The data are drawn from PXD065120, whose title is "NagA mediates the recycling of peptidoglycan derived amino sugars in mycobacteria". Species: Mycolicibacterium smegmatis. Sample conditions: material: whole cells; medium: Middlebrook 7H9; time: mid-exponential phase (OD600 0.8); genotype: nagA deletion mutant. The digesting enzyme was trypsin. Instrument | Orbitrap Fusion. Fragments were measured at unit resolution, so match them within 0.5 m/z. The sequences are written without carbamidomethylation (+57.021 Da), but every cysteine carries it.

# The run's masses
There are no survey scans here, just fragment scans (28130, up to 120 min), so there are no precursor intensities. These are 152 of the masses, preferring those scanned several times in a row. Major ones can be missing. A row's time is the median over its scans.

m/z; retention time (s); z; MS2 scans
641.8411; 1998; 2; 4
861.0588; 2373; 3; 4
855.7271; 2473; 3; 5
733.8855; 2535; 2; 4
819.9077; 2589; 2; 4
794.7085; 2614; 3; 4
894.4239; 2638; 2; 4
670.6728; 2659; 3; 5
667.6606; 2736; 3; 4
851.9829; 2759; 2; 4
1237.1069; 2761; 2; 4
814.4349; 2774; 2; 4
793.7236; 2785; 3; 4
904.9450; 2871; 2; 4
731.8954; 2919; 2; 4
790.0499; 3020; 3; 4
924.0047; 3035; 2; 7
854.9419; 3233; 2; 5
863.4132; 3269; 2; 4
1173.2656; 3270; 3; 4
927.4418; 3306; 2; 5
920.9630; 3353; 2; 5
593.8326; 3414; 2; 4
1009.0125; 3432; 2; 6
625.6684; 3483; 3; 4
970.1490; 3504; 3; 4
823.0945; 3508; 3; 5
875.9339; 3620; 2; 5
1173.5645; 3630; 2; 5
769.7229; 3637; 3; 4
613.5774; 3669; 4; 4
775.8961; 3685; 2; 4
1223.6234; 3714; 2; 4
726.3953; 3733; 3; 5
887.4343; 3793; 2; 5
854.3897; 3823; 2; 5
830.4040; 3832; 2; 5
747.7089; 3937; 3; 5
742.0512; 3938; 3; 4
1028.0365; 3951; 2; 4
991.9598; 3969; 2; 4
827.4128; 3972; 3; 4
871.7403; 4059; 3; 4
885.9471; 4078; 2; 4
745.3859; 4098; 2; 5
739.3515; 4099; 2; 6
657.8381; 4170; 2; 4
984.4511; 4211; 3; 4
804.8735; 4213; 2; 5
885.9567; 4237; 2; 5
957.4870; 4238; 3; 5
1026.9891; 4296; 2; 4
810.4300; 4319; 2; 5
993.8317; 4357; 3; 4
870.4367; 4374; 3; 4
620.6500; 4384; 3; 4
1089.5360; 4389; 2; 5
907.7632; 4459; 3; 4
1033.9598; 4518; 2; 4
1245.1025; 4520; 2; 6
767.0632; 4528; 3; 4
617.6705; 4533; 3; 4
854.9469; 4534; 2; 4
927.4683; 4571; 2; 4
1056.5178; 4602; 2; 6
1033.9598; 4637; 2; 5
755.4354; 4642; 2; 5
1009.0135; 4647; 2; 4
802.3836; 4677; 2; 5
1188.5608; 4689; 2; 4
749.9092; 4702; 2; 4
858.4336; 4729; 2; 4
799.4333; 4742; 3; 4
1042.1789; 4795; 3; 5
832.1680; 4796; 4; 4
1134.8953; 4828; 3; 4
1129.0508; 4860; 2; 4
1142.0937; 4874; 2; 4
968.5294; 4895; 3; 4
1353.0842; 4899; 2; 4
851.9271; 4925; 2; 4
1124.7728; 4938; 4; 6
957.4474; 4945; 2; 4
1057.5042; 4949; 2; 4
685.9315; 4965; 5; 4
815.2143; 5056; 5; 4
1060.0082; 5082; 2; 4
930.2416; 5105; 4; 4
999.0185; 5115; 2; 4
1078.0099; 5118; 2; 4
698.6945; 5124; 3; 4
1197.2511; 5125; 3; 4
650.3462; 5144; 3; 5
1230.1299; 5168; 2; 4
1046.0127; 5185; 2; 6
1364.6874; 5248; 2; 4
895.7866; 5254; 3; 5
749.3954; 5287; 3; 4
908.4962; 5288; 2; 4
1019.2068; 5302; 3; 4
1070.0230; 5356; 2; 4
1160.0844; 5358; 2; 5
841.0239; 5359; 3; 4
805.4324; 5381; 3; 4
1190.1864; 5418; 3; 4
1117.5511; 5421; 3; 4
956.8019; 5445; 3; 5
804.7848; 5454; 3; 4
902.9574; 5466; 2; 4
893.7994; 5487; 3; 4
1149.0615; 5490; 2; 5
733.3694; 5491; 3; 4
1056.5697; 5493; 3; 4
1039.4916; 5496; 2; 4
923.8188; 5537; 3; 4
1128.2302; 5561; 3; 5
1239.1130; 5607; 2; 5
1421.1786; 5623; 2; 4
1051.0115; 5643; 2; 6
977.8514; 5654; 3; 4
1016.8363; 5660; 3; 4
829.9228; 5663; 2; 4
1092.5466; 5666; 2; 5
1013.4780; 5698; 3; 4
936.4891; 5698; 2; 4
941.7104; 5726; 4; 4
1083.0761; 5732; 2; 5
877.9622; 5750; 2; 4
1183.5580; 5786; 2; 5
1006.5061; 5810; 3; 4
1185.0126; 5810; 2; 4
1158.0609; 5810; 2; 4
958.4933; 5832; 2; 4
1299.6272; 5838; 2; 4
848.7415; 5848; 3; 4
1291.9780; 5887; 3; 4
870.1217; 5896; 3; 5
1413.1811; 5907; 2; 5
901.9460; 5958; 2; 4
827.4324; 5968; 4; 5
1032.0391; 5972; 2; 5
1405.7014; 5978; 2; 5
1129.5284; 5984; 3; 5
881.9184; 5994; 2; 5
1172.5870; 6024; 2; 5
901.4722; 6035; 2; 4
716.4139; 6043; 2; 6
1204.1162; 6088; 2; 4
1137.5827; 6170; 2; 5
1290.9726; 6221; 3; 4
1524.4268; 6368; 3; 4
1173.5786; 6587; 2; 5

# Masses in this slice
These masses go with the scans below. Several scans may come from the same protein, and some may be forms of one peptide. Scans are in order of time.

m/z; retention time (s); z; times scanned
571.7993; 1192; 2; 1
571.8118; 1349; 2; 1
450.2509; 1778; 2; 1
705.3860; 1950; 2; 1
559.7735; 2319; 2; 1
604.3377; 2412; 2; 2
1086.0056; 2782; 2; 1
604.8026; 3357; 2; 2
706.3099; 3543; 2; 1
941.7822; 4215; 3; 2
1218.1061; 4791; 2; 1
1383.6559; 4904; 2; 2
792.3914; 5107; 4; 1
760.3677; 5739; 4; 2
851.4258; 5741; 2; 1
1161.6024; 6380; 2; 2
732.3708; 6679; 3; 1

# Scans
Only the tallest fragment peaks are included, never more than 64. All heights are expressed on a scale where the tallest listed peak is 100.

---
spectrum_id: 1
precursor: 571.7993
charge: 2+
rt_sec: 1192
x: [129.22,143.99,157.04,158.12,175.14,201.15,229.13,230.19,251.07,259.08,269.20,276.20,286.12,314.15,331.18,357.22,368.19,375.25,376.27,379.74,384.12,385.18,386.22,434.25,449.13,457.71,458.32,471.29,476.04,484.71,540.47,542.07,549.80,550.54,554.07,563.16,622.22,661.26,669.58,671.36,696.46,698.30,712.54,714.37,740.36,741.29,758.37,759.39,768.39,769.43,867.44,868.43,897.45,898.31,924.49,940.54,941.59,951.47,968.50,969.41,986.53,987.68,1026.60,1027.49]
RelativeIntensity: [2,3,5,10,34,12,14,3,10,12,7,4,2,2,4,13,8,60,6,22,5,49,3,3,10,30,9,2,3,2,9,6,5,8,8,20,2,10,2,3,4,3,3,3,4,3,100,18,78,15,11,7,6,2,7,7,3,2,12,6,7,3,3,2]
What each peak is: 175.14 y1, 276.20 y2, 375.25 y3, 661.26 y7, 331.18 y7++, 758.37 y8, 379.74 y8++, 457.71 y9++, 229.13 b2, 385.18 b3, 768.39 b8, 867.44 b9, 968.50 b10, 157.04 y1-H2O, 158.12 y1-NH3, 259.08 y2-NH3, 897.45 y9-NH3, 368.19 b3-NH3, 951.47 b10-NH3, 201.15 a2, 940.54 a10, 357.22 a3 or y3-H2O, 376.27 y3 iso1, 386.22 b3 iso1, 759.39 y8 iso1, 769.43 b8 iso1, 868.43 b9 iso1, 898.31 y9-NH3 iso1, 969.41 b10 iso1
Peptide candidates:
1. VERPGGGDVTR [0.99]
Protein: Formyl-CoA:oxalate CoA-transferase (frc, I7G1A9)

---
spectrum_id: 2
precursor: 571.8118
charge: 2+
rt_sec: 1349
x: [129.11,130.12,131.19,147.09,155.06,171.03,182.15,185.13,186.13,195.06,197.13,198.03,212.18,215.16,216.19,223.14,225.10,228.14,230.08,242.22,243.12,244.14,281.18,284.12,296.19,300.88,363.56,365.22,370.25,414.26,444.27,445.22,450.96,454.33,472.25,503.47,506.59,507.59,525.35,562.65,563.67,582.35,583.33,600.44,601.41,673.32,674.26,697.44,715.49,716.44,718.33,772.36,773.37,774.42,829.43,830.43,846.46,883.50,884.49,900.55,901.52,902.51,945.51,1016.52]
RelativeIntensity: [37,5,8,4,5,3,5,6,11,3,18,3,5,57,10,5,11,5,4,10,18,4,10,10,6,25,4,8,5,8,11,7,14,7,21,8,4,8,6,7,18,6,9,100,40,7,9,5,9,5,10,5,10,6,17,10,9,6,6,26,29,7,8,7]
What each peak is: 147.09 y1, 503.47 y4, 600.44 y5, 300.88 y5++, 715.49 y6, 829.43 y7, 900.55 y8, 450.96 y8++, 507.59 y9++, 243.12 b2, 129.11 y1-H2O, 582.35 y5-H2O, 583.33 y5-NH3, 697.44 y6-H2O, 883.50 y8-NH3, 225.10 b2-H2O, 296.19 b3-H2O, 525.35 b5-H2O, 215.16 a2, 601.41 y5 iso1, 716.44 y6 iso1, 830.43 y7 iso1
Peptide candidates:
1. ELANDPSLRK [0.99]
Protein: Formyl-CoA:oxalate CoA-transferase (frc, I7G1A9)

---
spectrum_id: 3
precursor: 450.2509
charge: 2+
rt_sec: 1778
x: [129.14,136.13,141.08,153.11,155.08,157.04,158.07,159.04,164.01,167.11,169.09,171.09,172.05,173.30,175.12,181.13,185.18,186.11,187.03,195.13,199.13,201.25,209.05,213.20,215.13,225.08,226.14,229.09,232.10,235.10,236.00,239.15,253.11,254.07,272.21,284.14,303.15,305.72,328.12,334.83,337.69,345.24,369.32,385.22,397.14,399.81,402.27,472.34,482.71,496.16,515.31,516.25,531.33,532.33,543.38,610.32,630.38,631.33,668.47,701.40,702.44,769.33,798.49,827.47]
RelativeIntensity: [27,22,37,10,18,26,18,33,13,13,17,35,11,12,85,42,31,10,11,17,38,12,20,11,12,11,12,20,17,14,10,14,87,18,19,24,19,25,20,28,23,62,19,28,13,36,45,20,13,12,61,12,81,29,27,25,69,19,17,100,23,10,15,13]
What each peak is: 175.12 y1, 303.15 y3, 402.27 y4, 515.31 y5, 630.38 y6, 701.40 y7, 798.49 y8, 399.81 y8++, 199.13 b2, 385.22 b4, 181.13 b2-H2O, 171.09 a2, 516.25 y5 iso1, 631.33 y6 iso1, 702.44 y7 iso1
Peptide candidates:
1. TPADIVGAR [0.99]
Protein: D-amino acid deaminase (MSMEI_5936, I7GG35)

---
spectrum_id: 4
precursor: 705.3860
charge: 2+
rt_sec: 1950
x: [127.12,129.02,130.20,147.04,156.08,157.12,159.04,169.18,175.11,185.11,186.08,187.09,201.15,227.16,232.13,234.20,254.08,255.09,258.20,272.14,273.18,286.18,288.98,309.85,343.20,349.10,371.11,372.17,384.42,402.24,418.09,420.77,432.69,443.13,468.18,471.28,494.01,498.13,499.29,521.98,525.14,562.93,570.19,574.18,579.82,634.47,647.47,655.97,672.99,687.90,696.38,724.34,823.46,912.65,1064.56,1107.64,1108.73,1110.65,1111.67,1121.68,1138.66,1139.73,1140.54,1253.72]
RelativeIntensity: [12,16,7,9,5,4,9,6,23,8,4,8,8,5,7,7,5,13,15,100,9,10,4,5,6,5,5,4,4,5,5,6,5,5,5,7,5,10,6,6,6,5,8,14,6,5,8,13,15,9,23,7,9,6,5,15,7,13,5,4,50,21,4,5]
What each peak is: 175.11 y1, 272.14 y2, 498.13 y4, 420.77 y7++, 562.93 y10++, 655.97 y11++, 286.18 b2, 343.20 b3, 471.28 b4, 912.65 b8, 1138.66 b10, 254.08 y2-H2O, 255.09 y2-NH3, 724.34 y6-NH3, 823.46 y7-NH3, 1107.64 y10-NH3, 1121.68 b10-NH3, 258.20 a2, 1110.65 a10, 696.38 prec-H2O++, 159.04 W immonium, 1108.73 y10-NH3 iso1, 1139.73 b10 iso1
Peptide candidates:
1. VWGQVVSRPEPR [0.99]
Protein: D-amino acid deaminase (MSMEI_5936, I7GG35)

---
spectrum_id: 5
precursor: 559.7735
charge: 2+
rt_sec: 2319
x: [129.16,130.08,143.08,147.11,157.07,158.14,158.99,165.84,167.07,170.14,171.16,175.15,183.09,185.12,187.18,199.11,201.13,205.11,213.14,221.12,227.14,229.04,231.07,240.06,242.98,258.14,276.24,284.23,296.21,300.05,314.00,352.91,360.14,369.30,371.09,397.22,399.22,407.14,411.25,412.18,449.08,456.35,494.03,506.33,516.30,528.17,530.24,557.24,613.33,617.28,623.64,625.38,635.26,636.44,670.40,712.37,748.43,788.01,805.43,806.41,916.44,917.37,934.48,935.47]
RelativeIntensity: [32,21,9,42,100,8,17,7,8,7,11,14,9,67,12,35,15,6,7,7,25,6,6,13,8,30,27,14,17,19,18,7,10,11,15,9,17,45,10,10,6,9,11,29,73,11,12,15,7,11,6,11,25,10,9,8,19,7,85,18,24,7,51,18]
What each peak is: 147.11 y1, 276.24 y2, 407.14 y3, 506.33 y4, 635.26 y5, 748.43 y6, 805.43 y7, 934.48 y8, 516.30 y9++, 185.12 b2, 371.09 b4, 613.33 b6, 712.37 b7, 129.16 y1-H2O, 258.14 y2-H2O, 617.28 y5-H2O, 916.44 y8-H2O, 167.07 b2-H2O, 296.21 b3-H2O, 157.07 a2, 636.44 y5 iso1, 806.41 y7 iso1, 935.47 y8 iso1
Peptide candidates:
1. SPEGLEVMEK [0.99]
Protein: Formyl-CoA:oxalate CoA-transferase (frc, I7G1A9)

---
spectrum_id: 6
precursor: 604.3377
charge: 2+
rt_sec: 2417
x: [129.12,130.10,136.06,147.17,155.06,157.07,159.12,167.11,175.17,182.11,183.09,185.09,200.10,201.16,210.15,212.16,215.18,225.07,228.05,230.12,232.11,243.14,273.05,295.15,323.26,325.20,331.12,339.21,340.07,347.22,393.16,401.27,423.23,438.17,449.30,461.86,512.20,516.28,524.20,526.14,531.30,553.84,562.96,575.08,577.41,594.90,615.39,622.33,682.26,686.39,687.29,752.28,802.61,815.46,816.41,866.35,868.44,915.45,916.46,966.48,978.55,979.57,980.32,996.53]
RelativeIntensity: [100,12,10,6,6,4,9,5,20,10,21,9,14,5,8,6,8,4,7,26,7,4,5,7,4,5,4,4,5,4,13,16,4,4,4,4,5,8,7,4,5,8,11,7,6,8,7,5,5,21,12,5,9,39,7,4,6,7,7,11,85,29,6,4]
What each peak is: 175.17 y1, 401.27 y3, 516.28 y4, 615.39 y5, 686.39 y6, 815.46 y7, 978.55 y8, 553.84 y9++, 230.12 b2, 393.16 b3, 157.07 y1-H2O, 212.16 b2-H2O, 136.06 Y immonium, 687.29 y6 iso1, 816.41 y7 iso1, 979.57 y8 iso1
Peptide candidates:
1. TKYEAVDILR [0.99]
Protein: Formyl-CoA:oxalate CoA-transferase (frc, I7G1A9)

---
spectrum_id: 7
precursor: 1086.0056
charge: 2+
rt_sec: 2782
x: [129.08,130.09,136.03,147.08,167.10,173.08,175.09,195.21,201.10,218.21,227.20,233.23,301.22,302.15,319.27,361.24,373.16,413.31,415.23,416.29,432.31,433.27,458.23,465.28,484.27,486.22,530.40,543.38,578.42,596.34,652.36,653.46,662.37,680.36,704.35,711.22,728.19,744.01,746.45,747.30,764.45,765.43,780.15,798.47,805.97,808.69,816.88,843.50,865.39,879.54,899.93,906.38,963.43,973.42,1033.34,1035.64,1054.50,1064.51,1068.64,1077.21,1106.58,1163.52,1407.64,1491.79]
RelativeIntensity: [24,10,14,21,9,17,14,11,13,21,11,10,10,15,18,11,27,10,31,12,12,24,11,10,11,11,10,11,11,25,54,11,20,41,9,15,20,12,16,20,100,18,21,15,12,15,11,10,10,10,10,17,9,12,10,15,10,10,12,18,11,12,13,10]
What each peak is: 147.08 y1, 218.21 y2, 319.27 y3, 433.27 y4, 596.34 y5, 764.45 y7, 879.54 y8, 1491.79 y13, 843.50 y15++, 899.93 y16++, 1035.64 y19++, 173.08 b2, 302.15 b3, 373.16 b4, 486.22 b5, 543.38 b6, 680.36 b7, 906.38 b9, 1163.52 b11, 1407.64 b13, 704.35 b13++, 129.08 y1-H2O, 301.22 y3-H2O, 415.23 y4-H2O, 662.37 b7-H2O, 458.23 a5, 652.36 a7, 1064.51 a10, 746.45 y7-H2O or y13++, 1077.21 prec-H2O++, 136.03 Y immonium, 416.29 y4-H2O iso1, 765.43 y7 iso1
Peptide candidates:
1. TAEAIGHPEWAEDPAYNTAK [0.99]
Protein: Formyl-CoA:oxalate CoA-transferase (frc, I7G1A9)

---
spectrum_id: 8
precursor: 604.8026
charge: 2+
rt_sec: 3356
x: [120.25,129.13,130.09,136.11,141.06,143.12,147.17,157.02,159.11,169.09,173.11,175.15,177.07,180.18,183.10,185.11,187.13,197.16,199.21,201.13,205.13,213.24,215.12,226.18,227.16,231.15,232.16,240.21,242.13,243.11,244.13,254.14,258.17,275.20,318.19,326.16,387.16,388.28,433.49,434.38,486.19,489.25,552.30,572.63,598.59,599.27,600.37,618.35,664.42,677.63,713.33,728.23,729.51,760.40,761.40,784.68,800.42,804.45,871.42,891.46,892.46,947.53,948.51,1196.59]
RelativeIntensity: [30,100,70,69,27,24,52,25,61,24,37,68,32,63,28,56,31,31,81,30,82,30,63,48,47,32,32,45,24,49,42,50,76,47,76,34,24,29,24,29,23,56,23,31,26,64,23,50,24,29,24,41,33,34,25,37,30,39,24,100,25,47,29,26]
What each peak is: 147.17 y1, 275.20 y2, 388.28 y3, 489.25 y4, 618.35 y5, 804.45 y6, 891.46 y7, 205.13 b2, 318.19 b3, 129.13 y1-H2O, 187.13 b2-H2O, 387.16 b4-H2O, 177.07 a2, 159.11 W immonium, 892.46 y7 iso1
Peptide candidates:
1. M[+15.9949]GLSWETLQK [0.99]
Protein: Formyl-CoA:oxalate CoA-transferase (frc, I7G1A9)

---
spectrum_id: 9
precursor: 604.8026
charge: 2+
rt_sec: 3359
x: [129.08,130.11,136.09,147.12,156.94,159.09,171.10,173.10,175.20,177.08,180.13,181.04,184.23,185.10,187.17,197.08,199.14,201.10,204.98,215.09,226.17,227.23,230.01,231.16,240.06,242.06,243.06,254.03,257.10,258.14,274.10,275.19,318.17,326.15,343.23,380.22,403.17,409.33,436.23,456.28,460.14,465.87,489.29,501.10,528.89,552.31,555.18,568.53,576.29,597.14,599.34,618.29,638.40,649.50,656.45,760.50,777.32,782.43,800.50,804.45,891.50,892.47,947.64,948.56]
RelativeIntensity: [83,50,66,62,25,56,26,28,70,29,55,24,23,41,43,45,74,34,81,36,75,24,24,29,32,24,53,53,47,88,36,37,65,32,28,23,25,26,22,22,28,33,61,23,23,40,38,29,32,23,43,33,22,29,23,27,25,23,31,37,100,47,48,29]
Same precursor as scan 8 and at about the same time. The peaks in common include that scan's b2, b3, y1, y2, y4, y5, y6 and y7.
What each peak is: 147.12 y1, 275.19 y2, 489.29 y4, 618.29 y5, 804.45 y6, 403.17 y6++, 891.50 y7, 204.98 b2, 318.17 b3, 129.08 y1-H2O, 177.08 a2, 159.09 W immonium, 892.47 y7 iso1
Peptide candidates:
1. M[+15.9949]GLSWETLQK [0.99]
Protein: Formyl-CoA:oxalate CoA-transferase (frc, I7G1A9)

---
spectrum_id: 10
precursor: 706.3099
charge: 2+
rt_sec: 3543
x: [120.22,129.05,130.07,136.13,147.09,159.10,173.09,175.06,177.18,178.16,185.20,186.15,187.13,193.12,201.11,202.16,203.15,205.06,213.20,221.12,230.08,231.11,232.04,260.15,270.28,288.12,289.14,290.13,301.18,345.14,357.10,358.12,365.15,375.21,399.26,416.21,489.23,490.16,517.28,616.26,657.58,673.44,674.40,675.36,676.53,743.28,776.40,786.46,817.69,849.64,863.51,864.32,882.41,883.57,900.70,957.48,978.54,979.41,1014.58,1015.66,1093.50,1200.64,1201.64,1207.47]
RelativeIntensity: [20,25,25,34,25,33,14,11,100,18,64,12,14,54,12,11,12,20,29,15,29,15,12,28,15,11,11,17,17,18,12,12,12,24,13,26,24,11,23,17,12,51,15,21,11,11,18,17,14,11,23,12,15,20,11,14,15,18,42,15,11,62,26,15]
What each peak is: 147.09 y1, 260.15 y2, 375.21 y3, 489.23 y4, 675.36 y5, 776.40 y6, 863.51 y7, 978.54 y8, 1093.50 y9, 1207.47 y10, 205.06 b2, 129.05 y1-H2O, 130.07 y1-NH3, 187.13 b2-H2O, 301.18 b3-H2O, 416.21 b4-H2O, 177.18 a2, 159.10 W immonium, 490.16 y4 iso1, 676.53 y5 iso1, 864.32 y7 iso1
Peptide candidates:
1. GFNDDSTWNDLK [0.99]
Protein: Formyl-CoA:oxalate CoA-transferase (frc, I7G1A9)

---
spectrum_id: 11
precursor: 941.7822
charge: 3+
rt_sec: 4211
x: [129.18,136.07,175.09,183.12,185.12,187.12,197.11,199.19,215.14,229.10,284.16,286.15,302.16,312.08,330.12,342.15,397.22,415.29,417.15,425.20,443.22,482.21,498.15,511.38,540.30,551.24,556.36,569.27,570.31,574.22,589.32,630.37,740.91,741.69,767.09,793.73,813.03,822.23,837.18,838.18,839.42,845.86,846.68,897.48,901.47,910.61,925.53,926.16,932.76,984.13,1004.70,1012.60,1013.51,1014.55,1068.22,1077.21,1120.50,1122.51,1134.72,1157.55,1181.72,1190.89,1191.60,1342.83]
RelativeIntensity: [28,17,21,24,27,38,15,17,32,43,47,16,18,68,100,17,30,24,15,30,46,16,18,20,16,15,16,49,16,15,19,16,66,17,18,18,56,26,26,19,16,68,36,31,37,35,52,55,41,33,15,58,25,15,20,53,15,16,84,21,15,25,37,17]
What each peak is: 284.16 y2, 482.21 y4, 569.27 y5, 740.91 y13++, 845.86 y15++, 910.61 y16++, 984.13 y17++, 1012.60 y18++, 1077.21 y19++, 1134.72 y20++, 1190.89 y21++, 229.10 b2, 330.12 b3, 443.22 b4, 556.36 b5, 822.23 b15++, 129.18 y1-H2O, 551.24 y5-H2O, 425.20 b4-H2O, 813.03 b15-H2O++, 302.16 a3, 570.31 y5 iso1
Peptide candidates:
1. IDTLLDEGFEPIPSDRPDEDSPTHK [0.99]
Protein: Uncharacterized protein (MSMEI_0359, I7F5F2)

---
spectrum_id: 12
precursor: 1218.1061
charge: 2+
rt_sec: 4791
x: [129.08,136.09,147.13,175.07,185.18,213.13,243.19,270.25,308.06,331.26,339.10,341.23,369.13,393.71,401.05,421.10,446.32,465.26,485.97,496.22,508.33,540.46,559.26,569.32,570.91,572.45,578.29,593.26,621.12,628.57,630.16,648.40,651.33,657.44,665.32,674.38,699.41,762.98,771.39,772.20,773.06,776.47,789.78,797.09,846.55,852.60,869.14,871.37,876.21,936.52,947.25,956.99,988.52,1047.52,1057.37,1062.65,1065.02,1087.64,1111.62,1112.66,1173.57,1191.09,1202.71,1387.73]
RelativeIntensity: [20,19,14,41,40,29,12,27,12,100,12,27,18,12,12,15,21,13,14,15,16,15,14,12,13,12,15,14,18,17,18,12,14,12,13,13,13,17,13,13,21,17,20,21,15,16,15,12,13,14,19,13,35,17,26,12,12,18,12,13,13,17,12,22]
What each peak is: 175.07 y1, 331.26 y3, 446.32 y4, 559.26 y5, 630.16 y6, 988.52 y9, 1087.64 y10, 1202.71 y11, 1387.73 y13, 213.13 b2, 270.25 b3, 369.13 b4, 876.21 b9, 185.18 a2, 341.23 a4, 648.40 a7, 136.09 Y immonium
Peptide candidates:
1. LVGVSGYEAATGQDVTQEAIDGVR [0.99]
Protein: D-amino acid deaminase (MSMEI_5936, I7GG35)

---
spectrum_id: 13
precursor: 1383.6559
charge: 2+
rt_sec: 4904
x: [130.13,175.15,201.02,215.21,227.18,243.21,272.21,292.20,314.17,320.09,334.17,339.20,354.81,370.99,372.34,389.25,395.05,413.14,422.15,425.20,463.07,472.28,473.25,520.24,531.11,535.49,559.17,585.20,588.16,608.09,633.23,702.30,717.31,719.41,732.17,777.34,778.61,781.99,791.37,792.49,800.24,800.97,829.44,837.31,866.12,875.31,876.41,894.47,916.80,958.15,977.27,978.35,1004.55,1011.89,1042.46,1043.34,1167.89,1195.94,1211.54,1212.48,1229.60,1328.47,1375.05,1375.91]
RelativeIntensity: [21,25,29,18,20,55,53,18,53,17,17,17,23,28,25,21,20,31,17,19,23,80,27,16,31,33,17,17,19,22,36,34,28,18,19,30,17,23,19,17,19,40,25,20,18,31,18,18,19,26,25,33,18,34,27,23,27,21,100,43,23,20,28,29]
What each peak is: 175.15 y1, 272.21 y2, 370.99 y3, 472.28 y4, 791.37 y7, 977.27 y9, 1211.54 y11, 243.21 b2, 314.17 b3, 413.14 b4, 633.23 b6, 875.31 b8, 1004.55 b9, 395.05 b4-H2O, 215.21 a2, 473.25 y4 iso1, 876.41 b8 iso1, 1212.48 y11 iso1
Peptide candidates:
1. LEAVGYLEEYPQYPHGEFGDTVPR [0.99]
Protein: Formyl-CoA:oxalate CoA-transferase (frc, I7G1A9)

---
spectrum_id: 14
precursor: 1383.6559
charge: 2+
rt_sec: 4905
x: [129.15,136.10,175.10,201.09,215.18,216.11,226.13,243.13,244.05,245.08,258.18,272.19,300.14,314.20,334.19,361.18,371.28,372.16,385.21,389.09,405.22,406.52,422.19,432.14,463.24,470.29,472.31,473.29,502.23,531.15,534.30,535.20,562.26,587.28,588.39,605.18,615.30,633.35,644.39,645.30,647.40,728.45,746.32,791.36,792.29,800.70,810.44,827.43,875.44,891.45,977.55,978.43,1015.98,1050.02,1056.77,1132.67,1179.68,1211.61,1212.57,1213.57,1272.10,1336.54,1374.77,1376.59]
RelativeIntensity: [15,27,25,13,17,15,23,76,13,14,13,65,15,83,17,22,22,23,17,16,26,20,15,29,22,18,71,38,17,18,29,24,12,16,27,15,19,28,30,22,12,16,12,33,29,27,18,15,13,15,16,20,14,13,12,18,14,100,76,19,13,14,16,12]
The same precursor as scan 13 and at about the same time. The peaks in common include that scan's b8, y1, y2, y3, y4, y7, y9 and y11.
What each peak is: 175.10 y1, 272.19 y2, 371.28 y3, 472.31 y4, 587.28 y5, 644.39 y6, 791.36 y7, 977.55 y9, 1211.61 y11, 243.13 b2, 314.20 b3, 470.29 b5, 633.35 b6, 746.32 b7, 875.44 b8, 615.30 b6-H2O, 728.45 b7-H2O, 215.18 a2, 385.21 a4, 136.10 Y immonium, 1212.57 y11 iso1
Peptide candidates:
1. LEAVGYLEEYPQYPHGEFGDTVPR [0.99]
Protein: Formyl-CoA:oxalate CoA-transferase (frc, I7G1A9)

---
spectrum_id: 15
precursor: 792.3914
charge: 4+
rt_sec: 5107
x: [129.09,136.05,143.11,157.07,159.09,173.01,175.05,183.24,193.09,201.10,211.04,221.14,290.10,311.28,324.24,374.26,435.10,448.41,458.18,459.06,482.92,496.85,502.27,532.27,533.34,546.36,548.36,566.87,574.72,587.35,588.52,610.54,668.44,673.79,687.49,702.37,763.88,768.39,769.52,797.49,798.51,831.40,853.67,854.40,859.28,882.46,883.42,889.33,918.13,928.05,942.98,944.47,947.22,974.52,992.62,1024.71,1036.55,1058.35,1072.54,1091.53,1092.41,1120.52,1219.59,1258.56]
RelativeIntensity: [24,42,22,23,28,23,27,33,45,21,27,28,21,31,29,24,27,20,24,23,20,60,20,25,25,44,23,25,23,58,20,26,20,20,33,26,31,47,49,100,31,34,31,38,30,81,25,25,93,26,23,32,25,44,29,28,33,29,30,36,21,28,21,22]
What each peak is: 587.35 y4, 702.37 y5, 831.40 y6, 944.47 y7, 1072.54 y8, 1258.56 y10, 687.49 y11++, 797.49 y13++, 854.40 y14++, 882.46 y15++, 918.13 y16++, 974.52 y17++, 129.09 b2, 1120.52 b11, 1219.59 b12, 610.54 b12++, 136.05 Y immonium, 588.52 y4 iso1
Peptide candidates:
1. GAPLLGEHTDEVLAGLGYDADQIEDFHRK [0.99]
Protein: Formyl-CoA:oxalate CoA-transferase (frc, I7G1A9)

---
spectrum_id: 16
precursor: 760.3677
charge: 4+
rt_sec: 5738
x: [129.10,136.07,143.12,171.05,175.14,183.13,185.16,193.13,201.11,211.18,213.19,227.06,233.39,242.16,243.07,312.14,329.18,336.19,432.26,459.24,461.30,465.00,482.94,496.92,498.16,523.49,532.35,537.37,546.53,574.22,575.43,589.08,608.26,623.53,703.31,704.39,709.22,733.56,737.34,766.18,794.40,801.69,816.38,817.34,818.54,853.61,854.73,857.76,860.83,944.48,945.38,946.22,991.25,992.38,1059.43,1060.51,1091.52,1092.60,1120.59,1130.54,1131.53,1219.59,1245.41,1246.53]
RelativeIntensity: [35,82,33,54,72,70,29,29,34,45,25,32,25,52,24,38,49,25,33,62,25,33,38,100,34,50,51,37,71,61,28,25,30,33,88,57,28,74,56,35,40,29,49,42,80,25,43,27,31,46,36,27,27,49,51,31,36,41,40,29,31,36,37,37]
Against scan 15, this peptide measures about 128.09 Da lighter. The peaks in common include scan 15's b2, b11 and b12. Moved by the same mass: scan 15's y4 to 459.24 (y3 here), y5 to 574.22 (y4 here), y6 to 703.31 (y5 here), y7 to 816.38 (y6 here), y8 to 944.48 (y7 here).
What each peak is: 175.14 y1, 312.14 y2, 459.24 y3, 574.22 y4, 703.31 y5, 816.38 y6, 944.48 y7, 1059.43 y8, 1130.54 y9, 1245.41 y10, 818.54 y14++, 853.61 y15++, 129.10 b2, 1120.59 b11, 1219.59 b12, 136.07 Y immonium, 1060.51 y8 iso1
Peptide candidates:
1. GAPLLGEHTDEVLAGLGYDADQIEDFHR [0.99]
Protein: Formyl-CoA:oxalate CoA-transferase (frc, I7G1A9)

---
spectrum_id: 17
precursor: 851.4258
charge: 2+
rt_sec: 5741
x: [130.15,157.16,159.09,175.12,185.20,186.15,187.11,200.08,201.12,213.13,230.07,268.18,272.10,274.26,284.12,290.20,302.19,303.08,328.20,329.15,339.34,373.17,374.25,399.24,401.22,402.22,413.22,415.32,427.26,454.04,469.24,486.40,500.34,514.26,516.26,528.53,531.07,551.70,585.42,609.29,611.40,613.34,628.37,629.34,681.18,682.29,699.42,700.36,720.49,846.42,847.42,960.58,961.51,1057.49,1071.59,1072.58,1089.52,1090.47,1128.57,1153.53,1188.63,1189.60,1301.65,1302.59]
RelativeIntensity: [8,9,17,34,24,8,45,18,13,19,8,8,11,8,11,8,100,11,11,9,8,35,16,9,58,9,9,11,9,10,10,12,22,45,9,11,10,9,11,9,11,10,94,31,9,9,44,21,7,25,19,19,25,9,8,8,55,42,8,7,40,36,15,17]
What each peak is: 175.12 y1, 290.20 y2, 628.37 y6, 699.42 y7, 846.42 y8, 960.58 y9, 1089.52 y10, 1188.63 y11, 1301.65 y12, 187.11 b2, 302.19 b3, 401.22 b4, 514.26 b5, 613.34 b6, 157.16 y1-H2O, 272.10 y2-H2O, 611.40 y6-NH3, 1071.59 y10-H2O, 284.12 b3-H2O, 1057.49 b10-NH3, 1153.53 b11-H2O, 159.09 a2, 274.26 a3, 373.17 a4, 585.42 a6, 402.22 b4 iso1, 629.34 y6 iso1, 700.36 y7 iso1, 1090.47 y10 iso1, 1189.60 y11 iso1
Peptide candidates:
1. DADVLVENFAPGALDR [0.99]
Protein: Formyl-CoA:oxalate CoA-transferase (frc, I7G1A9)

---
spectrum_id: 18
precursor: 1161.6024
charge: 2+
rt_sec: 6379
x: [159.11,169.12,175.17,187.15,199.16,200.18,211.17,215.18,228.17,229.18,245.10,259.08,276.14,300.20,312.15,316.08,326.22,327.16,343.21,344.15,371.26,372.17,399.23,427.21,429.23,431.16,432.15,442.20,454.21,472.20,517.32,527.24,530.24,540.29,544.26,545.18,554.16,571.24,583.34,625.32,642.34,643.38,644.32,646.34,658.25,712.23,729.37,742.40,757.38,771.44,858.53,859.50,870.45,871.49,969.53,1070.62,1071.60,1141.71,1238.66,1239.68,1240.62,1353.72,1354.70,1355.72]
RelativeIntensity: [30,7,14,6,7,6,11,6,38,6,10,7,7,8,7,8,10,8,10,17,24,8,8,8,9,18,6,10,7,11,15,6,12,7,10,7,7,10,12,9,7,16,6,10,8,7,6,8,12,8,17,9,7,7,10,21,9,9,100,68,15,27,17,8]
What each peak is: 175.17 y1, 276.14 y2, 517.32 y5, 646.34 y6, 858.53 y8, 1070.62 y10, 1141.71 y11, 1238.66 y12, 1353.72 y13, 228.17 b2, 442.20 b4, 571.24 b5, 757.38 b6, 870.45 b7, 969.53 b8, 259.08 y2-NH3, 371.26 y3-H2O, 211.17 b2-NH3, 554.16 b5-NH3, 729.37 a6, 159.11 W immonium, 372.17 y3-H2O iso1, 859.50 y8 iso1, 1071.60 y10 iso1, 1239.68 y12 iso1, 1354.70 y13 iso1
Peptide candidates:
1. VQVDEWLVDPAPDLVEGALTR [0.99]
Protein: Uncharacterized protein (MSMEI_0359, I7F5F2)

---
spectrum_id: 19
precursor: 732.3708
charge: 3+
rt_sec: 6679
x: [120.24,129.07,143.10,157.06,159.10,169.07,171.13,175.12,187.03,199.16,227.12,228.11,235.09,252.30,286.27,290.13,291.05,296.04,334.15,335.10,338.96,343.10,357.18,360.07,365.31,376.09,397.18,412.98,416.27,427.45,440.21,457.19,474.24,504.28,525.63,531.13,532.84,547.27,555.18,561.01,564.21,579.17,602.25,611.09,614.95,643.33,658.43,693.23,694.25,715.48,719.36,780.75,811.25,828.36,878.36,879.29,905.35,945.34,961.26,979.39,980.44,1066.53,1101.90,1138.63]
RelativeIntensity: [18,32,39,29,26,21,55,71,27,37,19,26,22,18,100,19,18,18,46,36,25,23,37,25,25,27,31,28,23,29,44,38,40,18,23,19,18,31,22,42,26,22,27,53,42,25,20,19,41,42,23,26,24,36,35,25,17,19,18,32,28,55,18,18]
What each peak is: 175.12 y1, 290.13 y2, 474.24 y4, 602.25 y5, 878.36 y7, 979.39 y8, 1066.53 y9, 171.13 b2, 286.27 b3, 157.06 y1-H2O, 143.10 a2, 879.29 y7 iso1
Peptide candidates:
1. GLDVAFDAVGLASTFEQALDR [0.98]
Protein: Dehydrogenase (MSMEG_5287, A0R2Z4)

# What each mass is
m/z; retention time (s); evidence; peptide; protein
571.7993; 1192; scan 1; VERPGGGDVTR; frc
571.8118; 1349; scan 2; ELANDPSLRK; frc
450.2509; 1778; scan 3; TPADIVGAR; D-amino acid deaminase (I7GG35)
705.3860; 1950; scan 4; VWGQVVSRPEPR; D-amino acid deaminase (I7GG35)
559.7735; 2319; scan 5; SPEGLEVMEK; frc
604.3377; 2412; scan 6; TKYEAVDILR; frc
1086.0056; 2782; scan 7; TAEAIGHPEWAEDPAYNTAK; frc
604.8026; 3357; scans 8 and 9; M[+15.9949]GLSWETLQK; frc
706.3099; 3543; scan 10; GFNDDSTWNDLK; frc
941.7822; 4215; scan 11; IDTLLDEGFEPIPSDRPDEDSPTHK; Uncharacterized protein (I7F5F2)
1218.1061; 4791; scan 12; LVGVSGYEAATGQDVTQEAIDGVR; D-amino acid deaminase (I7GG35)
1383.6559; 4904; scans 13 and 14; LEAVGYLEEYPQYPHGEFGDTVPR; frc
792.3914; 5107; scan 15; GAPLLGEHTDEVLAGLGYDADQIEDFHRK; frc
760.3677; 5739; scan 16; GAPLLGEHTDEVLAGLGYDADQIEDFHR; frc
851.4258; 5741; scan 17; DADVLVENFAPGALDR; frc
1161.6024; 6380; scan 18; VQVDEWLVDPAPDLVEGALTR; Uncharacterized protein (I7F5F2)
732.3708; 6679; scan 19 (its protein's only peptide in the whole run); GLDVAFDAVGLASTFEQALDR; Dehydrogenase (A0R2Z4) (rests on one peptide)

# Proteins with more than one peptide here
- Scans 1, 2, 5, 6, 7, 8, 9, 10, 13, 14, 15, 16 and 17: 11 peptides of Formyl-CoA:oxalate CoA-transferase (frc, I7G1A9). These scans cover residues 61-71, 101-110, 114-139, 151-162, 243-266, 305-324, 345-354, 368-377 and 410-438 of its 444 residues.
- Scans 3, 4 and 12: 3 peptides of D-amino acid deaminase (MSMEI_5936, I7GG35). These scans cover residues 33-41, 212-235 and 315-326 of its 412 residues.
- Scans 11 and 18: 2 peptides of Uncharacterized protein (MSMEI_0359, I7F5F2). These scans cover residues 94-139 of its 175 residues.